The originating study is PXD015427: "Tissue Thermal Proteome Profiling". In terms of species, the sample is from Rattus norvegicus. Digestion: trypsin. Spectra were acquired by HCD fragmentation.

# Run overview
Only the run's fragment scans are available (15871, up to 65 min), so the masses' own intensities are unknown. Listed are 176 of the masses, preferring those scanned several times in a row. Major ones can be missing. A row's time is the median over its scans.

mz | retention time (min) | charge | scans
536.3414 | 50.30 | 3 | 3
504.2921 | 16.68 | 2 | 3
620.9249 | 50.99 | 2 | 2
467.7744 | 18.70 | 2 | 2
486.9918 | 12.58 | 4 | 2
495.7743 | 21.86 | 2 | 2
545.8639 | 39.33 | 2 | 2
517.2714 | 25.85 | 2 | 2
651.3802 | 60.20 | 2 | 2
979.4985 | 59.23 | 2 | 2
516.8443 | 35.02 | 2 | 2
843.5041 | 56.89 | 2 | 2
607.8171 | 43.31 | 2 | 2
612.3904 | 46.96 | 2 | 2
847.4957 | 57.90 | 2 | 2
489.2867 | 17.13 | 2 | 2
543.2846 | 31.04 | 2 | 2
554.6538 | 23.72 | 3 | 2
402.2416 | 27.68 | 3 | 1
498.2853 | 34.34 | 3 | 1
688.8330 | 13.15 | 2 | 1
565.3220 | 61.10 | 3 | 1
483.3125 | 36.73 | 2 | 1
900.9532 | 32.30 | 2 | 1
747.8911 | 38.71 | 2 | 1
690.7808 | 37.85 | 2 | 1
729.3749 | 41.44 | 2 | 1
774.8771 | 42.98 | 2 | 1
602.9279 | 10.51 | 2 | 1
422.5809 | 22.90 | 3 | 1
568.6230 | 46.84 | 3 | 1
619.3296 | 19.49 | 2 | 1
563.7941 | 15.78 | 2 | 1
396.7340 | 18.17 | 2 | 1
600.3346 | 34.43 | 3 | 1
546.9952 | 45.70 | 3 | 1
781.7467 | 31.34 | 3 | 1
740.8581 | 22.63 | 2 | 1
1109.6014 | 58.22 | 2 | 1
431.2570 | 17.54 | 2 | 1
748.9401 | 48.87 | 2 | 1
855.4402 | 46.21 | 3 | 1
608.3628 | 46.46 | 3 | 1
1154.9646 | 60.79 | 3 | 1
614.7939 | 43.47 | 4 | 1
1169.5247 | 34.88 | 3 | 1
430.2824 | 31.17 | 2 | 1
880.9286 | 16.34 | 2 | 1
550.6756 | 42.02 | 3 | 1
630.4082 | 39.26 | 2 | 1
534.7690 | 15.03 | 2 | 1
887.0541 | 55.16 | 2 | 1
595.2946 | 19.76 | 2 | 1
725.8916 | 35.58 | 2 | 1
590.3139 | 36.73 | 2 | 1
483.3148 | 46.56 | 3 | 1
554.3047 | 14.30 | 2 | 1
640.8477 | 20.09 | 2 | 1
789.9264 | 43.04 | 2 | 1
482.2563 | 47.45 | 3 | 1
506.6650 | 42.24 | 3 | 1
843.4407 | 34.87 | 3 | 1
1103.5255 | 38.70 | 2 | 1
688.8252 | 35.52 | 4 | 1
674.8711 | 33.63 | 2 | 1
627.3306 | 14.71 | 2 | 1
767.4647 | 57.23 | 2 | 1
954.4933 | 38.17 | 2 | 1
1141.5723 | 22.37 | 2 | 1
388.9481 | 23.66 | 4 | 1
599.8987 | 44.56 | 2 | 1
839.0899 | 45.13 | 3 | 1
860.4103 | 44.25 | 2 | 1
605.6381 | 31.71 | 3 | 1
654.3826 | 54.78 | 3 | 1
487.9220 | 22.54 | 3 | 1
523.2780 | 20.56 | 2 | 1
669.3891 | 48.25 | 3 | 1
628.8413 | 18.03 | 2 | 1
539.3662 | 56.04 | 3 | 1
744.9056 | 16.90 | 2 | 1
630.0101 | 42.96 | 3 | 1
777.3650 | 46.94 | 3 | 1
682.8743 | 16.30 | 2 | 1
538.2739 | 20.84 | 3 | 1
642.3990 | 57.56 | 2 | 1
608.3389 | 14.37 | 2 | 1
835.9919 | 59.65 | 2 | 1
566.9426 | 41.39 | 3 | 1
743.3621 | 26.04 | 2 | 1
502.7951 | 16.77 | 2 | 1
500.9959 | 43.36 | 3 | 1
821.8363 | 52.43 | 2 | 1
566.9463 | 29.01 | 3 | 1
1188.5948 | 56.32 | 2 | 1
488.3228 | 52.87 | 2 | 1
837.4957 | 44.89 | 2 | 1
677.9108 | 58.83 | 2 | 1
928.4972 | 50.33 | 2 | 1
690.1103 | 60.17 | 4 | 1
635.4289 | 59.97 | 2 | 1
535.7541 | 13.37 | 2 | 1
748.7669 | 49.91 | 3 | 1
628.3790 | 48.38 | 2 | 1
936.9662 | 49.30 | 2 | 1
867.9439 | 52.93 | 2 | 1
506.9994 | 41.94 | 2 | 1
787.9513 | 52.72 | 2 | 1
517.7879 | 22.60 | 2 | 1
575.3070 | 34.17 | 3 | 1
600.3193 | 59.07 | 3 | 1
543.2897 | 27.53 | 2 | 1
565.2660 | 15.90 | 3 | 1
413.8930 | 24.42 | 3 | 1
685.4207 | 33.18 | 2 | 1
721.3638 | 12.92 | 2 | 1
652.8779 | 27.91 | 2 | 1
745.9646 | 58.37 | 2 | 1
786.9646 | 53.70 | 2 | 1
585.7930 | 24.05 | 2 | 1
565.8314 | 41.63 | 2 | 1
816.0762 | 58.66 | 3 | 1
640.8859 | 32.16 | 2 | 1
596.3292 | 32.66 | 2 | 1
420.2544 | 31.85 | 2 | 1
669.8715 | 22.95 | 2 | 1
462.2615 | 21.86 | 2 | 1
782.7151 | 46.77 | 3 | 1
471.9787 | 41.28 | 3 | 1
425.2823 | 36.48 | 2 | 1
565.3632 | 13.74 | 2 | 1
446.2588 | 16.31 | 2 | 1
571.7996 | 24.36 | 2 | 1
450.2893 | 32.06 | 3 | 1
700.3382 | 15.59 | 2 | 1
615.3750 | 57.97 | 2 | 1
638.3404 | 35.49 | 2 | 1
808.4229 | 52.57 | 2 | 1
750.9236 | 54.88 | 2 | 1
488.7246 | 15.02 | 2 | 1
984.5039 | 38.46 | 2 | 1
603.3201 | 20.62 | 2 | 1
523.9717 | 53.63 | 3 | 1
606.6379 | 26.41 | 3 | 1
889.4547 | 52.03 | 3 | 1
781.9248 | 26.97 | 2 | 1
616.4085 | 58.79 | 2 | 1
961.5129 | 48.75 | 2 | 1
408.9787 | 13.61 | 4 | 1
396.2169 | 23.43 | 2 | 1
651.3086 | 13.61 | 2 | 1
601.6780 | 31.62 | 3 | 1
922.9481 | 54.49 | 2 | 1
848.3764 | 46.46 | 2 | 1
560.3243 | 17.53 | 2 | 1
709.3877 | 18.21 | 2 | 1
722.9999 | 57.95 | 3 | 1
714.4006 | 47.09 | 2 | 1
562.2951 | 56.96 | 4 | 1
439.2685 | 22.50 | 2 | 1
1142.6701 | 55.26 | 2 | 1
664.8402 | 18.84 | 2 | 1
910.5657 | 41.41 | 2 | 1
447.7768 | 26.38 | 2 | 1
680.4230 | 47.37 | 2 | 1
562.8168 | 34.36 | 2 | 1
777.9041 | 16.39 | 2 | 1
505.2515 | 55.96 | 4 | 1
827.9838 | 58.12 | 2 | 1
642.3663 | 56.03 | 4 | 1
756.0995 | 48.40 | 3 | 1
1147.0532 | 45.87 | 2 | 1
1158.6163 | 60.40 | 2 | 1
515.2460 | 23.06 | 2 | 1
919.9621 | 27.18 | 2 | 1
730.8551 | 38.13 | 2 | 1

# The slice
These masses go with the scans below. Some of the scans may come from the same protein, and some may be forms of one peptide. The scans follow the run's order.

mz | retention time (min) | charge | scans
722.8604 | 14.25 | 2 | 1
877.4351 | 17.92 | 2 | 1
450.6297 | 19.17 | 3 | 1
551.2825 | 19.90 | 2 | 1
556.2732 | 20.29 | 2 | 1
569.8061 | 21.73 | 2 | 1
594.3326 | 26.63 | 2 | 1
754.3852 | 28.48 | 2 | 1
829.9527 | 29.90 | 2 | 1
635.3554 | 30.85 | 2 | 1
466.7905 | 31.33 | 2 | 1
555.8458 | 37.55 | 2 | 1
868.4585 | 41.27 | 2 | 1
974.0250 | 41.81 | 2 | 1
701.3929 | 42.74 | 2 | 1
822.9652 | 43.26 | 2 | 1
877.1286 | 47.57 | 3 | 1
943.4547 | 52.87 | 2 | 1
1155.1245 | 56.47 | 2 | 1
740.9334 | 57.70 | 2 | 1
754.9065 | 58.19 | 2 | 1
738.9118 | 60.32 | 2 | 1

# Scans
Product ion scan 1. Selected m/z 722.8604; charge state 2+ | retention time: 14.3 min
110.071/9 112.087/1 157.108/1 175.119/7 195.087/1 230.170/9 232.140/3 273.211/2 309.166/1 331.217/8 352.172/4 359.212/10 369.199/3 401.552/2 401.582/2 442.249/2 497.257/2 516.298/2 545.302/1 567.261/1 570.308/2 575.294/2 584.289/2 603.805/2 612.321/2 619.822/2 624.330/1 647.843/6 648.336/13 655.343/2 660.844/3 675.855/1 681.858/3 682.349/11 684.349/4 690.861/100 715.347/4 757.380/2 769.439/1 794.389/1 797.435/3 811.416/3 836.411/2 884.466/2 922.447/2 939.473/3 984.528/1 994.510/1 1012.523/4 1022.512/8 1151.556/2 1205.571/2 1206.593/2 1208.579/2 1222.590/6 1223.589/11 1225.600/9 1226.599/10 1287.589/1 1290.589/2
Call: [+229.1629]-EM[+15.9949]QNLSQHGR
Chance of being right: 0.99
Protein: Secretory carrier-associated membrane protein 1 (Scamp1, P56603)
Peak identities:
175.119  y(1)
232.140  y(2)
369.199  y(3)
497.257  y(4)
584.289  y(5)
811.416  y(7)
939.473  y(8)
359.212  b(1)
157.108  y(1)-H2O
352.172  y(3)-NH3
567.261  y(5)-NH3
794.389  y(7)-NH3
922.447  y(8)-NH3
1022.512  y(9)-CH4SO
442.249  b(2)-CH4SO
570.308  b(3)-CH4SO
684.349  b(4)-CH4SO
797.435  b(5)-CH4SO
884.466  b(6)-CH4SO
1012.523  b(7)-CH4SO
331.217  a(1)
690.861  precursor-CH4SO 2+
110.071  immonium H
112.087  immonium R-NH3
230.170  whole tag

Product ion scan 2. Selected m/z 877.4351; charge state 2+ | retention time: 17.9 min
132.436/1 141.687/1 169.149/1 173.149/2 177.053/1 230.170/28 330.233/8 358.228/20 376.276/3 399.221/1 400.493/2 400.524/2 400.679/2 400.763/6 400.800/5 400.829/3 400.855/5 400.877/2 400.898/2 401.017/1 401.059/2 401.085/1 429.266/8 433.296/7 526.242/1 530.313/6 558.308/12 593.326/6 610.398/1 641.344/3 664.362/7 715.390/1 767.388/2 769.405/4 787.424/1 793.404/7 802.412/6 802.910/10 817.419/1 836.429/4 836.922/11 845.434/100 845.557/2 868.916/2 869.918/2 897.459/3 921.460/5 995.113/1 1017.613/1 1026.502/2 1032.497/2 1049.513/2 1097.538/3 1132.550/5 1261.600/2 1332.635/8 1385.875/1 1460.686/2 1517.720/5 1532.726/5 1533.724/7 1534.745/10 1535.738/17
Call: [+229.1629]-QAEM[+15.9949]QQEAC[+57.0215]GK[+229.1629]
Chance of being right: 0.99
Protein: Plasmalemma vesicle-associated protein (Plvap, Q9WV78)
Peak identities:
376.276  y(1)
433.296  y(2)
593.326  y(3)
664.362  y(4)
793.404  y(5)
921.460  y(6)
1049.513  y(7)
358.228  b(1)
429.266  b(2)
558.308  b(3)
1032.497  y(7)-NH3
1261.600  y(9)-CH4SO
1332.635  y(10)-CH4SO
641.344  b(4)-CH4SO
769.405  b(5)-CH4SO
897.459  b(6)-CH4SO
1026.502  b(7)-CH4SO
1097.538  b(8)-CH4SO
330.233  a(1)
530.313  a(3)
845.434  precursor-CH4SO 2+
868.916  precursor-NH3 2+
230.170  whole tag

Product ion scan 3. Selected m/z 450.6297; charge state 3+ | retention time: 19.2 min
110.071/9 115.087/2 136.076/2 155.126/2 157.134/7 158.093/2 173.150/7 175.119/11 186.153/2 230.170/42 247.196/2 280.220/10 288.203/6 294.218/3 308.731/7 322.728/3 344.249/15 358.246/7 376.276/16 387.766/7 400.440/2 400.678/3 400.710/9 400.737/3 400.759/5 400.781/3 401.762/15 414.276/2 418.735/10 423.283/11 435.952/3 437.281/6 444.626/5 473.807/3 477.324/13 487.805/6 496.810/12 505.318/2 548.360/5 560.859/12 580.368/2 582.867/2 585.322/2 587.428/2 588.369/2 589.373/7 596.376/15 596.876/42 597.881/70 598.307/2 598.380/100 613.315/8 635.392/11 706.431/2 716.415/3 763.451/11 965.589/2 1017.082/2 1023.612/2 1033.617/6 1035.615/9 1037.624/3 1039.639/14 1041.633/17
Call: [+229.1629]-K[+229.1629]GASATK[+229.1629]
Chance of being right: 0.99
Protein: Ankycorbin (Rai14, Q5U312)
Peak identities:
376.276  y(1)
477.324  y(2)
548.360  y(3)
635.392  y(4)
706.431  y(5)
763.451  y(6)
587.428  b(1)
294.218  b(1) 2+
322.728  b(2) 2+
358.246  b(3) 2+
401.762  b(4) 2+
437.281  b(5) 2+
487.805  b(6) 2+
444.626  precursor-H2O 3+
230.170  whole tag

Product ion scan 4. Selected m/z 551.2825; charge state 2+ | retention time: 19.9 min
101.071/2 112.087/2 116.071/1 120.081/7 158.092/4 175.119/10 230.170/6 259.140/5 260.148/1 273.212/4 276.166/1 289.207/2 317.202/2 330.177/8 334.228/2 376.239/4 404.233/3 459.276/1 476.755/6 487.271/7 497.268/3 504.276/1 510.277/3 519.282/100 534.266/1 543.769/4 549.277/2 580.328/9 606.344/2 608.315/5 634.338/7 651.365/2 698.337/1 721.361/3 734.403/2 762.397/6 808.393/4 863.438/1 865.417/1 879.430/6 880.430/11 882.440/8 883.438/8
Call: [+229.1629]-SSM[+15.9949]FQTR
Chance of being right: 0.99
Protein: Platelet glycoprotein 4 (Cd36, Q07969)
Peak identities:
175.119  y(1)
276.166  y(2)
317.202  b(1)
404.233  b(2)
698.337  b(4)
158.092  y(1)-NH3
259.140  y(2)-NH3
534.266  y(4)-NH3
721.361  y(6)-CH4SO
487.271  b(3)-CH4SO
634.338  b(4)-CH4SO
762.397  b(5)-CH4SO
289.207  a(1)
376.239  a(2)
519.282  precursor-CH4SO 2+
101.071  immonium Q
112.087  immonium R-NH3
120.081  immonium F
230.170  whole tag

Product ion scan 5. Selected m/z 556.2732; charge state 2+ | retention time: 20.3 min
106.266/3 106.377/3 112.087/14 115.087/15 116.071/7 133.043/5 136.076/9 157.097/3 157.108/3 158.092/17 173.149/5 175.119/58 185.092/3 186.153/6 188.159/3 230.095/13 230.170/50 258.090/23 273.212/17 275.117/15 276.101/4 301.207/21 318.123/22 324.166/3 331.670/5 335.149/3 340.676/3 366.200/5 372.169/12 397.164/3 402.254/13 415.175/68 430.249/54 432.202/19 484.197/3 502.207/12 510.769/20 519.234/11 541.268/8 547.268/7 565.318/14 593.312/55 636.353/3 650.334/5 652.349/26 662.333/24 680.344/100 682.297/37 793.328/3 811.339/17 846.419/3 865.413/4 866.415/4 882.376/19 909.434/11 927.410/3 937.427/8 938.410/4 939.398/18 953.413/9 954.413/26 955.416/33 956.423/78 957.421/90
Call: [+229.1629]-AEYSPC[+57.0215]R
Chance of being right: 0.99
Protein: Integrin alpha-IIb (Itga2b, A0A8I6GGN2)
Peak identities:
175.119  y(1)
335.149  y(2)
432.202  y(3)
519.234  y(4)
682.297  y(5)
811.339  y(6)
301.207  b(1)
430.249  b(2)
593.312  b(3)
680.344  b(4)
937.427  b(6)
157.108  y(1)-H2O
158.092  y(1)-NH3
318.123  y(2)-NH3
415.175  y(3)-NH3
502.207  y(4)-NH3
793.328  y(6)-H2O
397.164  y(6)-H2O 2+
662.333  b(4)-H2O
273.212  a(1)
402.254  a(2)
565.318  a(3)
652.349  a(4)
909.434  a(6)
547.268  precursor-H2O 2+
157.097  internal SP-CO
185.092  internal SP
230.095  internal PC[+57.0215]-CO
258.090  internal PC[+57.0215]
112.087  immonium R-NH3
133.043  immonium C(cam)
136.076  immonium Y
230.170  whole tag

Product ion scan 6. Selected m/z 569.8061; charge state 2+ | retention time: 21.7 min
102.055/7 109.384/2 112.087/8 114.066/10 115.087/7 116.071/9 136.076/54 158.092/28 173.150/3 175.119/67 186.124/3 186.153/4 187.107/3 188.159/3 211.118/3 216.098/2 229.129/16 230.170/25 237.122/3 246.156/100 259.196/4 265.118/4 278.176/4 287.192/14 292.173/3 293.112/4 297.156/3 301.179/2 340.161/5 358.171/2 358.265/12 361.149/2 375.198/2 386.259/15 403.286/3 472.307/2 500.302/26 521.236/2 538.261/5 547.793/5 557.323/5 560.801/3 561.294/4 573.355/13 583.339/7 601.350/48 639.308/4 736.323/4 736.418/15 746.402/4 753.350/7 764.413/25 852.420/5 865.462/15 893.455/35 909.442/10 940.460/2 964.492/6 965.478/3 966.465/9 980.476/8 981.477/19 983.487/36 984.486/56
Call: [+229.1629]-GVNTYEAR
Chance of being right: 0.99
Protein: Complement C1r subcomponent (C1r, B5DEH7)
Peak identities:
175.119  y(1)
246.156  y(2)
375.198  y(3)
538.261  y(4)
639.308  y(5)
753.350  y(6)
852.420  y(7)
287.192  b(1)
386.259  b(2)
500.302  b(3)
601.350  b(4)
764.413  b(5)
893.455  b(6)
964.492  b(7)
158.092  y(1)-NH3
229.129  y(2)-NH3
358.171  y(3)-NH3
521.236  y(4)-NH3
736.323  y(6)-NH3
583.339  b(4)-H2O
746.402  b(5)-H2O
259.196  a(1)
358.265  a(2)
472.307  a(3)
573.355  a(4)
736.418  a(5)
865.462  a(6)
560.801  precursor-H2O 2+
561.294  precursor-NH3 2+
216.098  internal NT
237.122  internal TY-CO
265.118  internal TY
293.112  internal YE
102.055  immonium E
112.087  immonium R-NH3
136.076  immonium Y
230.170  whole tag

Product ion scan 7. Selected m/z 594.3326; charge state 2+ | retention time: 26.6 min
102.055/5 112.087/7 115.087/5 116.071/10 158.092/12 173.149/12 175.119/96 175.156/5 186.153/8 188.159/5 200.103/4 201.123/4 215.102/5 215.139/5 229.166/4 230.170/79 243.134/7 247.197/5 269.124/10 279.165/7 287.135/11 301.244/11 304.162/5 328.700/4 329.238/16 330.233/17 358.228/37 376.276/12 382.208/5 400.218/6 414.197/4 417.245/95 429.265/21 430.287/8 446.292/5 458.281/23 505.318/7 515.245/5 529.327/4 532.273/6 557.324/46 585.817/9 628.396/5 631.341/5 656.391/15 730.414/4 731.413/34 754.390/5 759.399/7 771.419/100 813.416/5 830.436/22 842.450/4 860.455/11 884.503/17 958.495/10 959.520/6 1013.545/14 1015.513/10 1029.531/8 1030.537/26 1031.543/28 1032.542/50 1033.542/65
Call: [+229.1629]-QAQVDLER
Chance of being right: 0.99
Protein: Huntingtin interacting protein 1 (Hip1, A0ABK0LGQ7)
Peak identities:
175.119  y(1)
304.162  y(2)
417.245  y(3)
532.273  y(4)
631.341  y(5)
759.399  y(6)
830.436  y(7)
358.228  b(1)
429.265  b(2)
557.324  b(3)
656.391  b(4)
771.419  b(5)
884.503  b(6)
1013.545  b(7)
158.092  y(1)-NH3
287.135  y(2)-NH3
400.218  y(3)-NH3
515.245  y(4)-NH3
813.416  y(7)-NH3
754.390  b(5)-NH3
330.233  a(1)
529.327  a(3)
628.396  a(4)
585.817  precursor-NH3 2+
200.103  internal AQ
215.102  internal VD
215.139  internal LE-CO
243.134  internal LE
414.197  internal AQVD
102.055  immonium E
112.087  immonium R-NH3
230.170  whole tag

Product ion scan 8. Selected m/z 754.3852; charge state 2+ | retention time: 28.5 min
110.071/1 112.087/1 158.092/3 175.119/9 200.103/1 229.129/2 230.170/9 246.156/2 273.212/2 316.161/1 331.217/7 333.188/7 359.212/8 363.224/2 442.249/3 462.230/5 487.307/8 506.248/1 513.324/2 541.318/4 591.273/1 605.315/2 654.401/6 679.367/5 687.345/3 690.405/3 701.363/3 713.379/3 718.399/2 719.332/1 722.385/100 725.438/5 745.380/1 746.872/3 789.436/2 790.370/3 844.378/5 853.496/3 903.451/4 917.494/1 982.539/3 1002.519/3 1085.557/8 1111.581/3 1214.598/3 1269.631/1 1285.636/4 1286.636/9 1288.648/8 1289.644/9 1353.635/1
Call: [+229.1629]-EM[+15.9949]VLAQEESAR
Chance of being right: 0.99
Protein: ELKS/RAB6-interacting/CAST family member 1 (Erc1, A0A8I6GKZ4)
Peak identities:
175.119  y(1)
246.156  y(2)
333.188  y(3)
462.230  y(4)
591.273  y(5)
719.332  y(6)
790.370  y(7)
903.451  y(8)
1002.519  y(9)
359.212  b(1)
506.248  b(2)
605.315  b(3)
718.399  b(4)
789.436  b(5)
917.494  b(6)
158.092  y(1)-NH3
229.129  y(2)-NH3
316.161  y(3)-NH3
1085.557  y(10)-CH4SO
442.249  b(2)-CH4SO
541.318  b(3)-CH4SO
654.401  b(4)-CH4SO
725.438  b(5)-CH4SO
853.496  b(6)-CH4SO
982.539  b(7)-CH4SO
1111.581  b(8)-CH4SO
331.217  a(1)
690.405  a(4)
722.385  precursor-CH4SO 2+
745.380  precursor-H2O 2+
112.087  immonium R-NH3
230.170  whole tag

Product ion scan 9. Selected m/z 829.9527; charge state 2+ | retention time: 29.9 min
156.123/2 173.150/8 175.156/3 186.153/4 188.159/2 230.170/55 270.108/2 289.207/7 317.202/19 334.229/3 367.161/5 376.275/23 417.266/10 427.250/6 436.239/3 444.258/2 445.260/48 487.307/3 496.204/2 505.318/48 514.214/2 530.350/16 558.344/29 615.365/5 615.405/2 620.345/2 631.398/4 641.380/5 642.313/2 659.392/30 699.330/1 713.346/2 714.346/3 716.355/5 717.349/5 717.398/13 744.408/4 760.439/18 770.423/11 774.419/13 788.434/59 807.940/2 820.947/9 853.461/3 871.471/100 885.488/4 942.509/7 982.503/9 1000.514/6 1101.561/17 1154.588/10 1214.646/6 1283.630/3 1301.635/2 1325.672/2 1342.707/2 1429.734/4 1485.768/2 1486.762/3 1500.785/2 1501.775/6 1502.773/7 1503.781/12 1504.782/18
Call: [+229.1629]-SQITEPGPDEK[+229.1629]
Chance of being right: 0.99
Protein: Protein IMPACT (Impact, Q5GFD9)
Peak identities:
376.275  y(1)
505.318  y(2)
620.345  y(3)
717.398  y(4)
774.419  y(5)
871.471  y(6)
436.239  y(6) 2+
1000.514  y(7)
1101.561  y(8)
1214.646  y(9)
1342.707  y(10)
317.202  b(1)
445.260  b(2)
558.344  b(3)
659.392  b(4)
788.434  b(5)
885.488  b(6)
942.509  b(7)
1154.588  b(9)
1283.630  b(10)
487.307  y(2)-H2O
853.461  y(6)-H2O
982.503  y(7)-H2O
1325.672  y(10)-NH3
427.250  b(2)-H2O
641.380  b(4)-H2O
770.423  b(5)-H2O
289.207  a(1)
417.266  a(2)
530.350  a(3)
631.398  a(4)
760.439  a(5)
820.947  precursor-H2O 2+
270.108  internal GPD
367.161  internal PGPD
496.204  internal PGPDE
230.170  whole tag

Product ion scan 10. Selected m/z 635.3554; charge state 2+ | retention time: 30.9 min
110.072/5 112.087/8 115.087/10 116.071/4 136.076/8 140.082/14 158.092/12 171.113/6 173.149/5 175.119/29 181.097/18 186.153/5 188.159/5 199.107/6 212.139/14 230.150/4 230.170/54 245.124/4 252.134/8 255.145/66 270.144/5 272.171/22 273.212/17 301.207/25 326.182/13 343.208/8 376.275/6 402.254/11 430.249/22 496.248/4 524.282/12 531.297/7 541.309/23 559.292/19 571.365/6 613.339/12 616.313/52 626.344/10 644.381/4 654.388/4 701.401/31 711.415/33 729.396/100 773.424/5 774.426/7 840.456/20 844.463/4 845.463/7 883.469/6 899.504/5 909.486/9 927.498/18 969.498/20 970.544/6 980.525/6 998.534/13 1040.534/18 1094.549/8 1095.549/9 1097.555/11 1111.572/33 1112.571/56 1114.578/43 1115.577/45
Call: [+229.1629]-AEEGLPTAPR
Chance of being right: 0.99
Protein: UPF0688 protein C1orf174 homolog (Q5M951)
Peak identities:
175.119  y(1)
272.171  y(2)
343.208  y(3)
541.309  y(5)
654.388  y(6)
711.415  y(7)
840.456  y(8)
969.498  y(9)
301.207  b(1)
430.249  b(2)
559.292  b(3)
616.313  b(4)
729.396  b(5)
927.498  b(7)
998.534  b(8)
158.092  y(1)-NH3
255.145  y(2)-NH3
326.182  y(3)-NH3
524.282  y(5)-NH3
909.486  b(7)-H2O
980.525  b(8)-H2O
273.212  a(1)
402.254  a(2)
531.297  a(3)
701.401  a(5)
899.504  a(7)
970.544  a(8)
626.344  precursor-H2O 2+
171.113  internal GL
181.097  internal PT-H2O
199.107  internal PT
252.134  internal PTA-H2O
270.144  internal PTA
112.087  immonium R-NH3
230.170  whole tag
Apparently also in the isolation window: [+229.1629]-ATIEEAYSR (2+), giving y(4) 496.248, b(4) 644.381, b(5) 773.424, b(6) 844.463, b(8) 1094.549

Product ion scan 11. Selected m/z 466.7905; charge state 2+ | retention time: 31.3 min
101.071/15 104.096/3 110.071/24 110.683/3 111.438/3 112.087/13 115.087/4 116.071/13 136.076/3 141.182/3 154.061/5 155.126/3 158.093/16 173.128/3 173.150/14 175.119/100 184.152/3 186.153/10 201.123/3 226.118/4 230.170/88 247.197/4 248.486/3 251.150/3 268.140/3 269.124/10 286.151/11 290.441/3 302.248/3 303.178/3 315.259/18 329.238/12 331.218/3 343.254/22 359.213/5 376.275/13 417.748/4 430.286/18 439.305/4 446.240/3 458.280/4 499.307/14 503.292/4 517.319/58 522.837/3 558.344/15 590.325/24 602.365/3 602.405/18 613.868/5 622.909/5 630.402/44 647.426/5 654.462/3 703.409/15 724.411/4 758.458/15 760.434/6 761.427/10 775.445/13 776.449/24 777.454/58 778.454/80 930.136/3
Call: [+229.1629]-TVSLGAR
Chance of being right: 0.25
Protein: a variant or close relative of Nucleophosmin (Npm1, P13084), if the peptide is right
Peak identities:
175.119  y(1)
303.178  y(3)
503.292  y(5)
602.365  y(6)
331.218  b(1)
430.286  b(2)
517.319  b(3)
630.402  b(4)
758.458  b(6)
158.093  y(1)-NH3
286.151  y(3)-NH3
499.307  b(3)-H2O
602.405  a(4)
458.280  precursor-NH3 2+
112.087  immonium R-NH3
230.170  whole tag

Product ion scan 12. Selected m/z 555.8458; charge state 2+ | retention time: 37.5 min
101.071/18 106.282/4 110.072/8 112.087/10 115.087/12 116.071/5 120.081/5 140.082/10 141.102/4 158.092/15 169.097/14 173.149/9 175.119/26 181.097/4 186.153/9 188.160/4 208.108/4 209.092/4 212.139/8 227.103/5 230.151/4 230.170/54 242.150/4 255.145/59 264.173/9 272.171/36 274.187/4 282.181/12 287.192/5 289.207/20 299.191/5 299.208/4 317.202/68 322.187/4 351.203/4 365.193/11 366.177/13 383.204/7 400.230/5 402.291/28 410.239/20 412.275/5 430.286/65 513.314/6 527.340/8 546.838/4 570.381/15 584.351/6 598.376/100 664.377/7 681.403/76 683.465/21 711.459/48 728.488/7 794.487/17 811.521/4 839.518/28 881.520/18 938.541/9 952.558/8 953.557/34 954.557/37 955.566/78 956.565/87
Call: [+229.1629]-SLPAIQPR
Chance of being right: 0.99
Protein: Plasmalemma vesicle-associated protein (Plvap, Q9WV78)
Peak identities:
175.119  y(1)
272.171  y(2)
400.230  y(3)
513.314  y(4)
584.351  y(5)
681.403  y(6)
794.487  y(7)
317.202  b(1)
430.286  b(2)
527.340  b(3)
598.376  b(4)
711.459  b(5)
839.518  b(6)
158.092  y(1)-NH3
255.145  y(2)-NH3
383.204  y(3)-NH3
664.377  y(6)-NH3
412.275  b(2)-H2O
289.207  a(1)
402.291  a(2)
570.381  a(4)
683.465  a(5)
811.521  a(6)
546.838  precursor-H2O 2+
141.102  internal PA-CO
169.097  internal PA
242.150  internal IQ
282.181  internal LPA
410.239  internal PAIQ
101.071  immonium Q
112.087  immonium R-NH3
230.170  whole tag

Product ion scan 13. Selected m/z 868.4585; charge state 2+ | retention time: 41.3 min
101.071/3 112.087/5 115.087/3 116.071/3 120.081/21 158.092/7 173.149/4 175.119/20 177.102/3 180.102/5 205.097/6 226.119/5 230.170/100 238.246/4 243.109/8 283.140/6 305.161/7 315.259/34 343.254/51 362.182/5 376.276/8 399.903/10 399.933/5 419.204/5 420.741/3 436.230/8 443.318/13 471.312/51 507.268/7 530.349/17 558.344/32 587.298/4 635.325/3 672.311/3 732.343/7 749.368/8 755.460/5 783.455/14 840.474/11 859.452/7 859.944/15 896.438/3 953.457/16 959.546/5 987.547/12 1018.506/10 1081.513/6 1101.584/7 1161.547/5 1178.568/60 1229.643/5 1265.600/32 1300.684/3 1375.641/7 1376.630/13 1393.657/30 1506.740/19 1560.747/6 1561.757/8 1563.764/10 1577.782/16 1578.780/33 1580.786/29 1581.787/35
Call: [+229.1629]-LQSPQGFNQAGGFR
Chance of being right: 0.99
Protein: Mitochondrial S-adenosylmethionine carrier protein (Slc25a26, A0A8I6AAR8)
Peak identities:
175.119  y(1)
436.230  y(4)
507.268  y(5)
635.325  y(6)
749.368  y(7)
896.438  y(8)
953.457  y(9)
1081.513  y(10)
1178.568  y(11)
1265.600  y(12)
1393.657  y(13)
343.254  b(1)
471.312  b(2)
558.344  b(3)
783.455  b(5)
840.474  b(6)
987.547  b(7)
1101.584  b(8)
1229.643  b(9)
1300.684  b(10)
158.092  y(1)-NH3
305.161  y(2)-NH3
362.182  y(3)-NH3
419.204  y(4)-NH3
732.343  y(7)-NH3
1161.547  y(11)-NH3
1375.641  y(13)-H2O
1376.630  y(13)-NH3
315.259  a(1)
443.318  a(2)
530.349  a(3)
755.460  a(5)
959.546  a(7)
859.452  precursor-H2O 2+
859.944  precursor-NH3 2+
177.102  internal GF-CO
205.097  internal GF
226.119  internal PQ
243.109  internal NQ
283.140  internal PQG
672.311  internal PQGFNQ
101.071  immonium Q
112.087  immonium R-NH3
120.081  immonium F
230.170  whole tag

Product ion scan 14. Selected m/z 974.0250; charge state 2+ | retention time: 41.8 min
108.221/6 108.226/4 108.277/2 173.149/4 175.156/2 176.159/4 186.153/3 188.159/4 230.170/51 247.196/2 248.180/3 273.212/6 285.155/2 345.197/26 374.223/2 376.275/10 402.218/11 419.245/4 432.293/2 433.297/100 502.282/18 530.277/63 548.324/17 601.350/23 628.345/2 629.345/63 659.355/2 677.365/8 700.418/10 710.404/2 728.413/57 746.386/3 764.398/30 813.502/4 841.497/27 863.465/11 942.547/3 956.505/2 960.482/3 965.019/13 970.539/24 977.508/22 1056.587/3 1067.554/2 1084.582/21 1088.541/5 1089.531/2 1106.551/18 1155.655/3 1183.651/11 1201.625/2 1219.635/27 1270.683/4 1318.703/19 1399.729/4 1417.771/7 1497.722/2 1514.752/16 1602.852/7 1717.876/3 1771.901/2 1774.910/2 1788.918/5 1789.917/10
Call: [+229.1629]-DGQVVLENVSEDGK[+229.1629]
Chance of being right: 0.99
Protein: N-acylglucosamine 2-epimerase (Renbp, P51607)
Peak identities:
376.275  y(1)
433.297  y(2)
548.324  y(3)
677.365  y(4)
764.398  y(5)
863.465  y(6)
977.508  y(7)
1106.551  y(8)
1219.635  y(9)
1318.703  y(10)
1417.771  y(11)
1602.852  y(13)
345.197  b(1)
402.218  b(2)
530.277  b(3)
629.345  b(4)
728.413  b(5)
841.497  b(6)
970.539  b(7)
1084.582  b(8)
1183.651  b(9)
1270.683  b(10)
1399.729  b(11)
1514.752  b(12)
659.355  y(4)-H2O
746.386  y(5)-H2O
960.482  y(7)-NH3
1088.541  y(8)-H2O
1089.531  y(8)-NH3
1201.625  y(9)-H2O
710.404  b(5)-H2O
1067.554  b(8)-NH3
1497.722  b(12)-NH3
374.223  a(2)
502.282  a(3)
601.350  a(4)
700.418  a(5)
813.502  a(6)
942.547  a(7)
1056.587  a(8)
1155.655  a(9)
965.019  precursor-H2O 2+
285.155  internal GQV
230.170  whole tag

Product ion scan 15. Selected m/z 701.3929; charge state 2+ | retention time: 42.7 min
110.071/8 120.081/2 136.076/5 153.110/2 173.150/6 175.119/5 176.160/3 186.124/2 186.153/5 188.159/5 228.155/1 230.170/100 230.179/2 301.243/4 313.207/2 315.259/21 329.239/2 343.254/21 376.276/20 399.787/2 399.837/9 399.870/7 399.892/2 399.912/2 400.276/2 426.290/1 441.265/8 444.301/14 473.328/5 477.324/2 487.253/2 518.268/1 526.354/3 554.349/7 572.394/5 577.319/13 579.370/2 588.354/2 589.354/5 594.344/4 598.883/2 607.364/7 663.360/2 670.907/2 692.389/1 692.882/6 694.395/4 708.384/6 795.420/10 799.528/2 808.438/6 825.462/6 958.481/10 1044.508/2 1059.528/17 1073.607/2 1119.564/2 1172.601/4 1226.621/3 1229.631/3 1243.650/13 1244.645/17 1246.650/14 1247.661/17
Call: [+229.1629]-LTYSNW[+31.9898]K[+229.1629]
Chance of being right: 0.90
Protein: Mannose-binding protein A (Mbl1, P19999)
Peak identities:
376.276  y(1)
594.344  y(2)
708.384  y(3)
795.420  y(4)
958.481  y(5)
1059.528  y(6)
343.254  b(1)
444.301  b(2)
607.364  b(3)
694.395  b(4)
808.438  b(5)
577.319  y(2)-NH3
426.290  b(2)-H2O
589.354  b(3)-H2O
315.259  a(1)
579.370  a(3)
692.389  precursor-H2O 2+
692.882  precursor-NH3 2+
136.076  immonium Y
230.170  whole tag

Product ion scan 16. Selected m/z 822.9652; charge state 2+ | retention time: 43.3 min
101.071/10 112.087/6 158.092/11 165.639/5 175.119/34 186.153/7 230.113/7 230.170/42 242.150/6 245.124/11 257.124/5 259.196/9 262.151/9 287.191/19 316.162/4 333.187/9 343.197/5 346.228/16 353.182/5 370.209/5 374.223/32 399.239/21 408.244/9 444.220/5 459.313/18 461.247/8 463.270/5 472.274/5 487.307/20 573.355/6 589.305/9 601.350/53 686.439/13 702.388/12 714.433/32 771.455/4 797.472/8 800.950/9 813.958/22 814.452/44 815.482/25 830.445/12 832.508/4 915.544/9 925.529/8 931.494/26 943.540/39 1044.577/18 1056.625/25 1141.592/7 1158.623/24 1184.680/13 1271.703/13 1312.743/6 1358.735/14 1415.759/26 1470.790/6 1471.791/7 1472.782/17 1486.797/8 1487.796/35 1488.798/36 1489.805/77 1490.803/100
Call: [+229.1629]-GSLNLTQLQQASR
Chance of being right: 0.99
Protein: Huntingtin interacting protein 1 (Hip1, A0ABK0LGQ7)
Peak identities:
175.119  y(1)
262.151  y(2)
333.187  y(3)
461.247  y(4)
589.305  y(5)
702.388  y(6)
830.445  y(7)
931.494  y(8)
1044.577  y(9)
1158.623  y(10)
1271.703  y(11)
1358.735  y(12)
287.191  b(1)
374.223  b(2)
487.307  b(3)
601.350  b(4)
714.433  b(5)
815.482  b(6)
943.540  b(7)
1056.625  b(8)
1184.680  b(9)
1312.743  b(10)
158.092  y(1)-NH3
245.124  y(2)-NH3
316.162  y(3)-NH3
444.220  y(4)-NH3
1141.592  y(10)-NH3
797.472  b(6)-H2O
925.529  b(7)-H2O
259.196  a(1)
346.228  a(2)
459.313  a(3)
573.355  a(4)
686.439  a(5)
915.544  a(7)
813.958  precursor-H2O 2+
814.452  precursor-NH3 2+
230.113  internal TQ
242.150  internal QL
257.124  internal QQ
343.197  internal LTQ
370.209  internal QLQ
101.071  immonium Q
112.087  immonium R-NH3
230.170  whole tag

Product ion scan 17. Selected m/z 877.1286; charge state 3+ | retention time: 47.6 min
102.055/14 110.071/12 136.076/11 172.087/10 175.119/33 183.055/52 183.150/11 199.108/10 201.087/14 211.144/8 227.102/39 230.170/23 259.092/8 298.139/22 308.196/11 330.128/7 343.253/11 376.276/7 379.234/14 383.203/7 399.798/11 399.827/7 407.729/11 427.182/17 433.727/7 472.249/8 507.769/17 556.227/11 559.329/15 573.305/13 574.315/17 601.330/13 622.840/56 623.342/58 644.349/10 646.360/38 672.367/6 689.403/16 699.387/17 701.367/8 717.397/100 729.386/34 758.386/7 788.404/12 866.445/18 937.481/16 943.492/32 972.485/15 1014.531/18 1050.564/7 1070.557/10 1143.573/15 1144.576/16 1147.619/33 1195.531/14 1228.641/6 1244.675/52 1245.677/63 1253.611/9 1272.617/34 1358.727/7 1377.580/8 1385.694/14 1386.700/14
Call: [+229.1629]-ISESAPEAEELPPIAHGAPITDR
Chance of being right: 0.99
Protein: Protein IMPACT (Impact, Q5GFD9)
Peak identities:
175.119  y(1)
601.330  y(5)
672.367  y(6)
729.386  y(7)
866.445  y(8)
433.727  y(8) 2+
937.481  y(9)
1050.564  y(10)
1147.619  y(11)
574.315  y(11) 2+
1244.675  y(12)
622.840  y(12) 2+
343.253  b(1)
559.329  b(3)
646.360  b(4)
717.397  b(5)
943.492  b(7)
1014.531  b(8)
1143.573  b(9)
1272.617  b(10)
1385.694  b(11)
699.387  b(5)-H2O
689.403  a(5)
183.150  internal LP-CO
199.108  internal PE-CO
201.087  internal EA
211.144  internal LP
227.102  internal PE
259.092  internal EE
298.139  internal APE
308.196  internal LPP
330.128  internal EAE
379.234  internal PPIA
427.182  internal PEAE
556.227  internal PEAEE
102.055  immonium E
110.071  immonium H
230.170  whole tag
623.342  y(12) 2+ iso1
1144.576  b(9) iso1
1245.677  y(12) iso1
1386.700  b(11) iso1

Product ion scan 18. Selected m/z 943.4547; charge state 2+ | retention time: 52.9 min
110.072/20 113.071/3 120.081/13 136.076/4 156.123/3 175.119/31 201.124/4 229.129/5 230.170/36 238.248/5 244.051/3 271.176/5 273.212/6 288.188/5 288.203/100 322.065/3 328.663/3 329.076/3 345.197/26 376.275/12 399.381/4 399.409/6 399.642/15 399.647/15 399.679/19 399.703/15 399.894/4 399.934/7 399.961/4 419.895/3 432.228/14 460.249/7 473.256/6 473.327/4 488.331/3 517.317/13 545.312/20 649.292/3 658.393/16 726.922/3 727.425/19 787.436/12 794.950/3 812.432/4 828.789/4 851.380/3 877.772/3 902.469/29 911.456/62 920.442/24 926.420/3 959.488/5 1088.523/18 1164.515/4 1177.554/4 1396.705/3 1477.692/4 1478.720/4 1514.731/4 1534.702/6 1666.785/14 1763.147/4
Call: [+229.1629]-DSLLQ[+0.9840]DGEFTM[+15.9949]DLR
Chance of being right: 0.99
Protein: Profilin-1 (Pfn1, P62963)
Peak identities:
175.119  y(1)
288.203  y(2)
345.197  b(1)
432.228  b(2)
545.312  b(3)
658.393  b(4)
787.436  b(5)
902.469  b(6)
959.488  b(7)
1088.523  b(8)
271.176  y(2)-NH3
920.442  y(8)-CH4SO
1164.515  y(10)-CH4SO
1534.702  b(12)-CH4SO
517.317  a(3)
911.456  precursor-CH4SO 2+
201.124  internal SL
120.081  immonium F
230.170  whole tag

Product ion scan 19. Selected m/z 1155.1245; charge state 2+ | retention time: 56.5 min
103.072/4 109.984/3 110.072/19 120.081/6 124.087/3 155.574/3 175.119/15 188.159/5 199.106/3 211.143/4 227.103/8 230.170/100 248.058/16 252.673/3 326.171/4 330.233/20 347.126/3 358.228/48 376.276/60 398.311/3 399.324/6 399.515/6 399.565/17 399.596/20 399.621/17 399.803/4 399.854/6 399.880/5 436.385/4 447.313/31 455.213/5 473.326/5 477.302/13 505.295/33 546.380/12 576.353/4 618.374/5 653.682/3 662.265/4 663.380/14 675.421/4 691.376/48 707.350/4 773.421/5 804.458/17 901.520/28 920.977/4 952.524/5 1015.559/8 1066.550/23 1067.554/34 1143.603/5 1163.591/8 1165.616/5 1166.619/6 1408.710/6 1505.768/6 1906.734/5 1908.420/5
Call: [+229.1629]-QFWIFDVQNPEEVAK[+229.1629] isolated at M+1
Chance of being right: 0.95
Protein: Platelet glycoprotein 4 (Cd36, Q07969)
Peak identities:
376.276  y(1)
447.313  y(2)
546.380  y(3)
675.421  y(4)
901.520  y(6)
1015.559  y(7)
358.228  b(1)
505.295  b(2)
691.376  b(3)
804.458  b(4)
1066.550  b(6)
1165.616  b(7)
330.233  a(1)
477.302  a(2)
663.380  a(3)
199.106  internal PE-CO
227.103  internal PE
455.213  internal PEEV
120.081  immonium F
230.170  whole tag
1067.554  b(6) iso1
1166.619  b(7) iso1

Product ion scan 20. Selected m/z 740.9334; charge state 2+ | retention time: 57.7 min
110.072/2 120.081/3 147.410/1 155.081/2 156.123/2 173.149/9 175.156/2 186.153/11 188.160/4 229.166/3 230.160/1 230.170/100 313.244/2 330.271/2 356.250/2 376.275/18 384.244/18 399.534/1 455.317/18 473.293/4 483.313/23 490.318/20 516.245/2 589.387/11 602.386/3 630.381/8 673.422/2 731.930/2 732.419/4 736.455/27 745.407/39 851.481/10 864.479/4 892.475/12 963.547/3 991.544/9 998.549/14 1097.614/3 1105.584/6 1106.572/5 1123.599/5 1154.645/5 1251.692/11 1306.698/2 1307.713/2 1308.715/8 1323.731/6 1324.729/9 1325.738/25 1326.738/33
Call: [+229.1629]-PGVFDFVNK[+229.1629]
Chance of being right: 0.99
Protein: Enoyl-CoA delta isomerase 2 (Eci2, Q5XIC0)
Peak identities:
376.275  y(1)
490.318  y(2)
589.387  y(3)
736.455  y(4)
851.481  y(5)
998.549  y(6)
1097.614  y(7)
1154.645  y(8)
384.244  b(2)
483.313  b(3)
630.381  b(4)
745.407  b(5)
892.475  b(6)
991.544  b(7)
1105.584  b(8)
473.293  y(2)-NH3
356.250  a(2)
455.317  a(3)
602.386  a(4)
864.479  a(6)
963.547  a(7)
731.930  precursor-H2O 2+
732.419  precursor-NH3 2+
120.081  immonium F
230.170  whole tag

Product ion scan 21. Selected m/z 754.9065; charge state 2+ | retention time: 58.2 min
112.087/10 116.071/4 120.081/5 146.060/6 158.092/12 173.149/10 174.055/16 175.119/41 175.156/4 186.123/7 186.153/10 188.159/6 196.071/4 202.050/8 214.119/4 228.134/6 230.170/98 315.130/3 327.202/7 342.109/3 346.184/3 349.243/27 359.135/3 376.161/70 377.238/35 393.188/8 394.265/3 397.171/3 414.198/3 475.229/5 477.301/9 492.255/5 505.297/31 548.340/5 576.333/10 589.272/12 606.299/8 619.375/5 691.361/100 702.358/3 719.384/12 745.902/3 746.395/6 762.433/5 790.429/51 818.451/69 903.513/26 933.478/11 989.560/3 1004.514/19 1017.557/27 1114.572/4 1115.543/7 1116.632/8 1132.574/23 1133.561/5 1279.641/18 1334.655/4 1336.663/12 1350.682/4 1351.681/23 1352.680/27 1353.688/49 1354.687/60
Call: [+229.1629]-FQADVLNVW[+31.9898]R
Chance of being right: 0.90
Protein: Plasmalemma vesicle-associated protein (Plvap, Q9WV78)
Peak identities:
175.119  y(1)
393.188  y(2)
492.255  y(3)
606.299  y(4)
719.384  y(5)
818.451  y(6)
933.478  y(7)
1004.514  y(8)
1132.574  y(9)
377.238  b(1)
505.297  b(2)
576.333  b(3)
691.361  b(4)
790.429  b(5)
903.513  b(6)
1017.557  b(7)
1116.632  b(8)
158.092  y(1)-NH3
376.161  y(2)-NH3
475.229  y(3)-NH3
589.272  y(4)-NH3
702.358  y(5)-NH3
1114.572  y(9)-H2O
1115.543  y(9)-NH3
349.243  a(1)
477.301  a(2)
548.340  a(3)
762.433  a(5)
989.560  a(7)
745.902  precursor-H2O 2+
746.395  precursor-NH3 2+
186.123  internal NV-CO
214.119  internal NV
228.134  internal LN
315.130  internal QAD
327.202  internal VLN
414.198  internal QADV
112.087  immonium R-NH3
120.081  immonium F
230.170  whole tag

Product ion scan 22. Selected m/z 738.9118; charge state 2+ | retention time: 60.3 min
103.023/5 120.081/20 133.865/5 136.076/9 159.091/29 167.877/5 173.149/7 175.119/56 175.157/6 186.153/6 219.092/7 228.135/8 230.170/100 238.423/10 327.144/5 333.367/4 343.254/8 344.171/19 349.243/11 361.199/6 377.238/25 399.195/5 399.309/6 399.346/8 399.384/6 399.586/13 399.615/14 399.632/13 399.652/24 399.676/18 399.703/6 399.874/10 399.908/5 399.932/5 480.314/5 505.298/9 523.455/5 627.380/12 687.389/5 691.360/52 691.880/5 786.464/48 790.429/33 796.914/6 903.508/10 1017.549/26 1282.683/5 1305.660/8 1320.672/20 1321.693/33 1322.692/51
Against scan 21, the neutral mass is about 31.99 Da lighter. The peaks in common include that scan's b(1), b(2), b(4), b(5), b(6), b(7) and y(1). Shifted by that mass: scan 21's y(2) to 361.199, y(5) to 687.389, y(6) to 786.464.
Call: [+229.1629]-FQADVLNVWR
Chance of being right: 0.99
Protein: Plasmalemma vesicle-associated protein (Plvap, Q9WV78)
Peak identities:
175.119  y(1)
361.199  y(2)
687.389  y(5)
786.464  y(6)
377.238  b(1)
505.298  b(2)
691.360  b(4)
790.429  b(5)
903.508  b(6)
1017.549  b(7)
344.171  y(2)-NH3
349.243  a(1)
228.135  internal LN
120.081  immonium F
159.091  immonium W
230.170  whole tag

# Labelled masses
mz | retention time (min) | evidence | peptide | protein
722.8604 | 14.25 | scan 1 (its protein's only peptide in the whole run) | [+229.1629]-EM[+15.9949]QNLSQHGR | Scamp1 (rests on one peptide)
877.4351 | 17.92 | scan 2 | [+229.1629]-QAEM[+15.9949]QQEAC[+57.0215]GK[+229.1629] | Plvap
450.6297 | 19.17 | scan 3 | [+229.1629]-K[+229.1629]GASATK[+229.1629] | Rai14
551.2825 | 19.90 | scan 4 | [+229.1629]-SSM[+15.9949]FQTR | Cd36
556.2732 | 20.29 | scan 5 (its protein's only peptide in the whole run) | [+229.1629]-AEYSPC[+57.0215]R | Itga2b (rests on one peptide)
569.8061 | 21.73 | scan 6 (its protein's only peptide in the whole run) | [+229.1629]-GVNTYEAR | C1r (rests on one peptide)
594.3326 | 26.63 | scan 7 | [+229.1629]-QAQVDLER | Hip1
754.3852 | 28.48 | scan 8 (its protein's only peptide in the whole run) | [+229.1629]-EM[+15.9949]VLAQEESAR | Erc1 (rests on one peptide)
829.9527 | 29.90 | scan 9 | [+229.1629]-SQITEPGPDEK[+229.1629] | Impact
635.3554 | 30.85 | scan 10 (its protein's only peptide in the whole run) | [+229.1629]-AEEGLPTAPR | UPF0688 protein C1orf174 homolog (Q5M951) (rests on one peptide)
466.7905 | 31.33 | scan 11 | [+229.1629]-TVSLGAR (only a guess) | a variant or close relative of Npm1, if the peptide is right
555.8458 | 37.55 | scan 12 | [+229.1629]-SLPAIQPR | Plvap
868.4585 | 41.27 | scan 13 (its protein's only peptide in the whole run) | [+229.1629]-LQSPQGFNQAGGFR | Slc25a26 (rests on one peptide)
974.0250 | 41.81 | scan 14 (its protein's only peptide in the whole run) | [+229.1629]-DGQVVLENVSEDGK[+229.1629] | Renbp (rests on one peptide)
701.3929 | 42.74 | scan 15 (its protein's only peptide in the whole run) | [+229.1629]-LTYSNW[+31.9898]K[+229.1629] | Mbl1 (rests on one peptide)
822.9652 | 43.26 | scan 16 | [+229.1629]-GSLNLTQLQQASR | Hip1
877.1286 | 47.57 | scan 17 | [+229.1629]-ISESAPEAEELPPIAHGAPITDR | Impact
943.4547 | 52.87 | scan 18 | [+229.1629]-DSLLQ[+0.9840]DGEFTM[+15.9949]DLR | Pfn1
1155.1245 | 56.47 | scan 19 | [+229.1629]-QFWIFDVQNPEEVAK[+229.1629] isolated at M+1 | Cd36
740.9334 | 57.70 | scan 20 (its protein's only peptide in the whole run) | [+229.1629]-PGVFDFVNK[+229.1629] | Eci2 (rests on one peptide)
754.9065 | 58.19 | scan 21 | [+229.1629]-FQADVLNVW[+31.9898]R | Plvap
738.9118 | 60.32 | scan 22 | [+229.1629]-FQADVLNVWR | Plvap

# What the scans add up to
- Scans 2, 12, 21 and 22: 3 peptides of Plasmalemma vesicle-associated protein (Plvap, Q9WV78). These scans cover residues 191-201, 232-241 and 391-398 of its 438 residues.
- Scans 4 and 19: 2 peptides of Platelet glycoprotein 4 (Cd36, Q07969). These scans cover residues 64-78 and 167-173 of its 472 residues.
- Scans 7 and 16: 2 peptides of Huntingtin interacting protein 1 (Hip1, A0ABK0LGQ7). These scans cover residues 512-519 and 940-952 of its 1049 residues.
- Scans 9 and 17: 2 peptides of Protein IMPACT (Impact, Q5GFD9). These scans cover residues 117-127 and 158-180 of its 317 residues.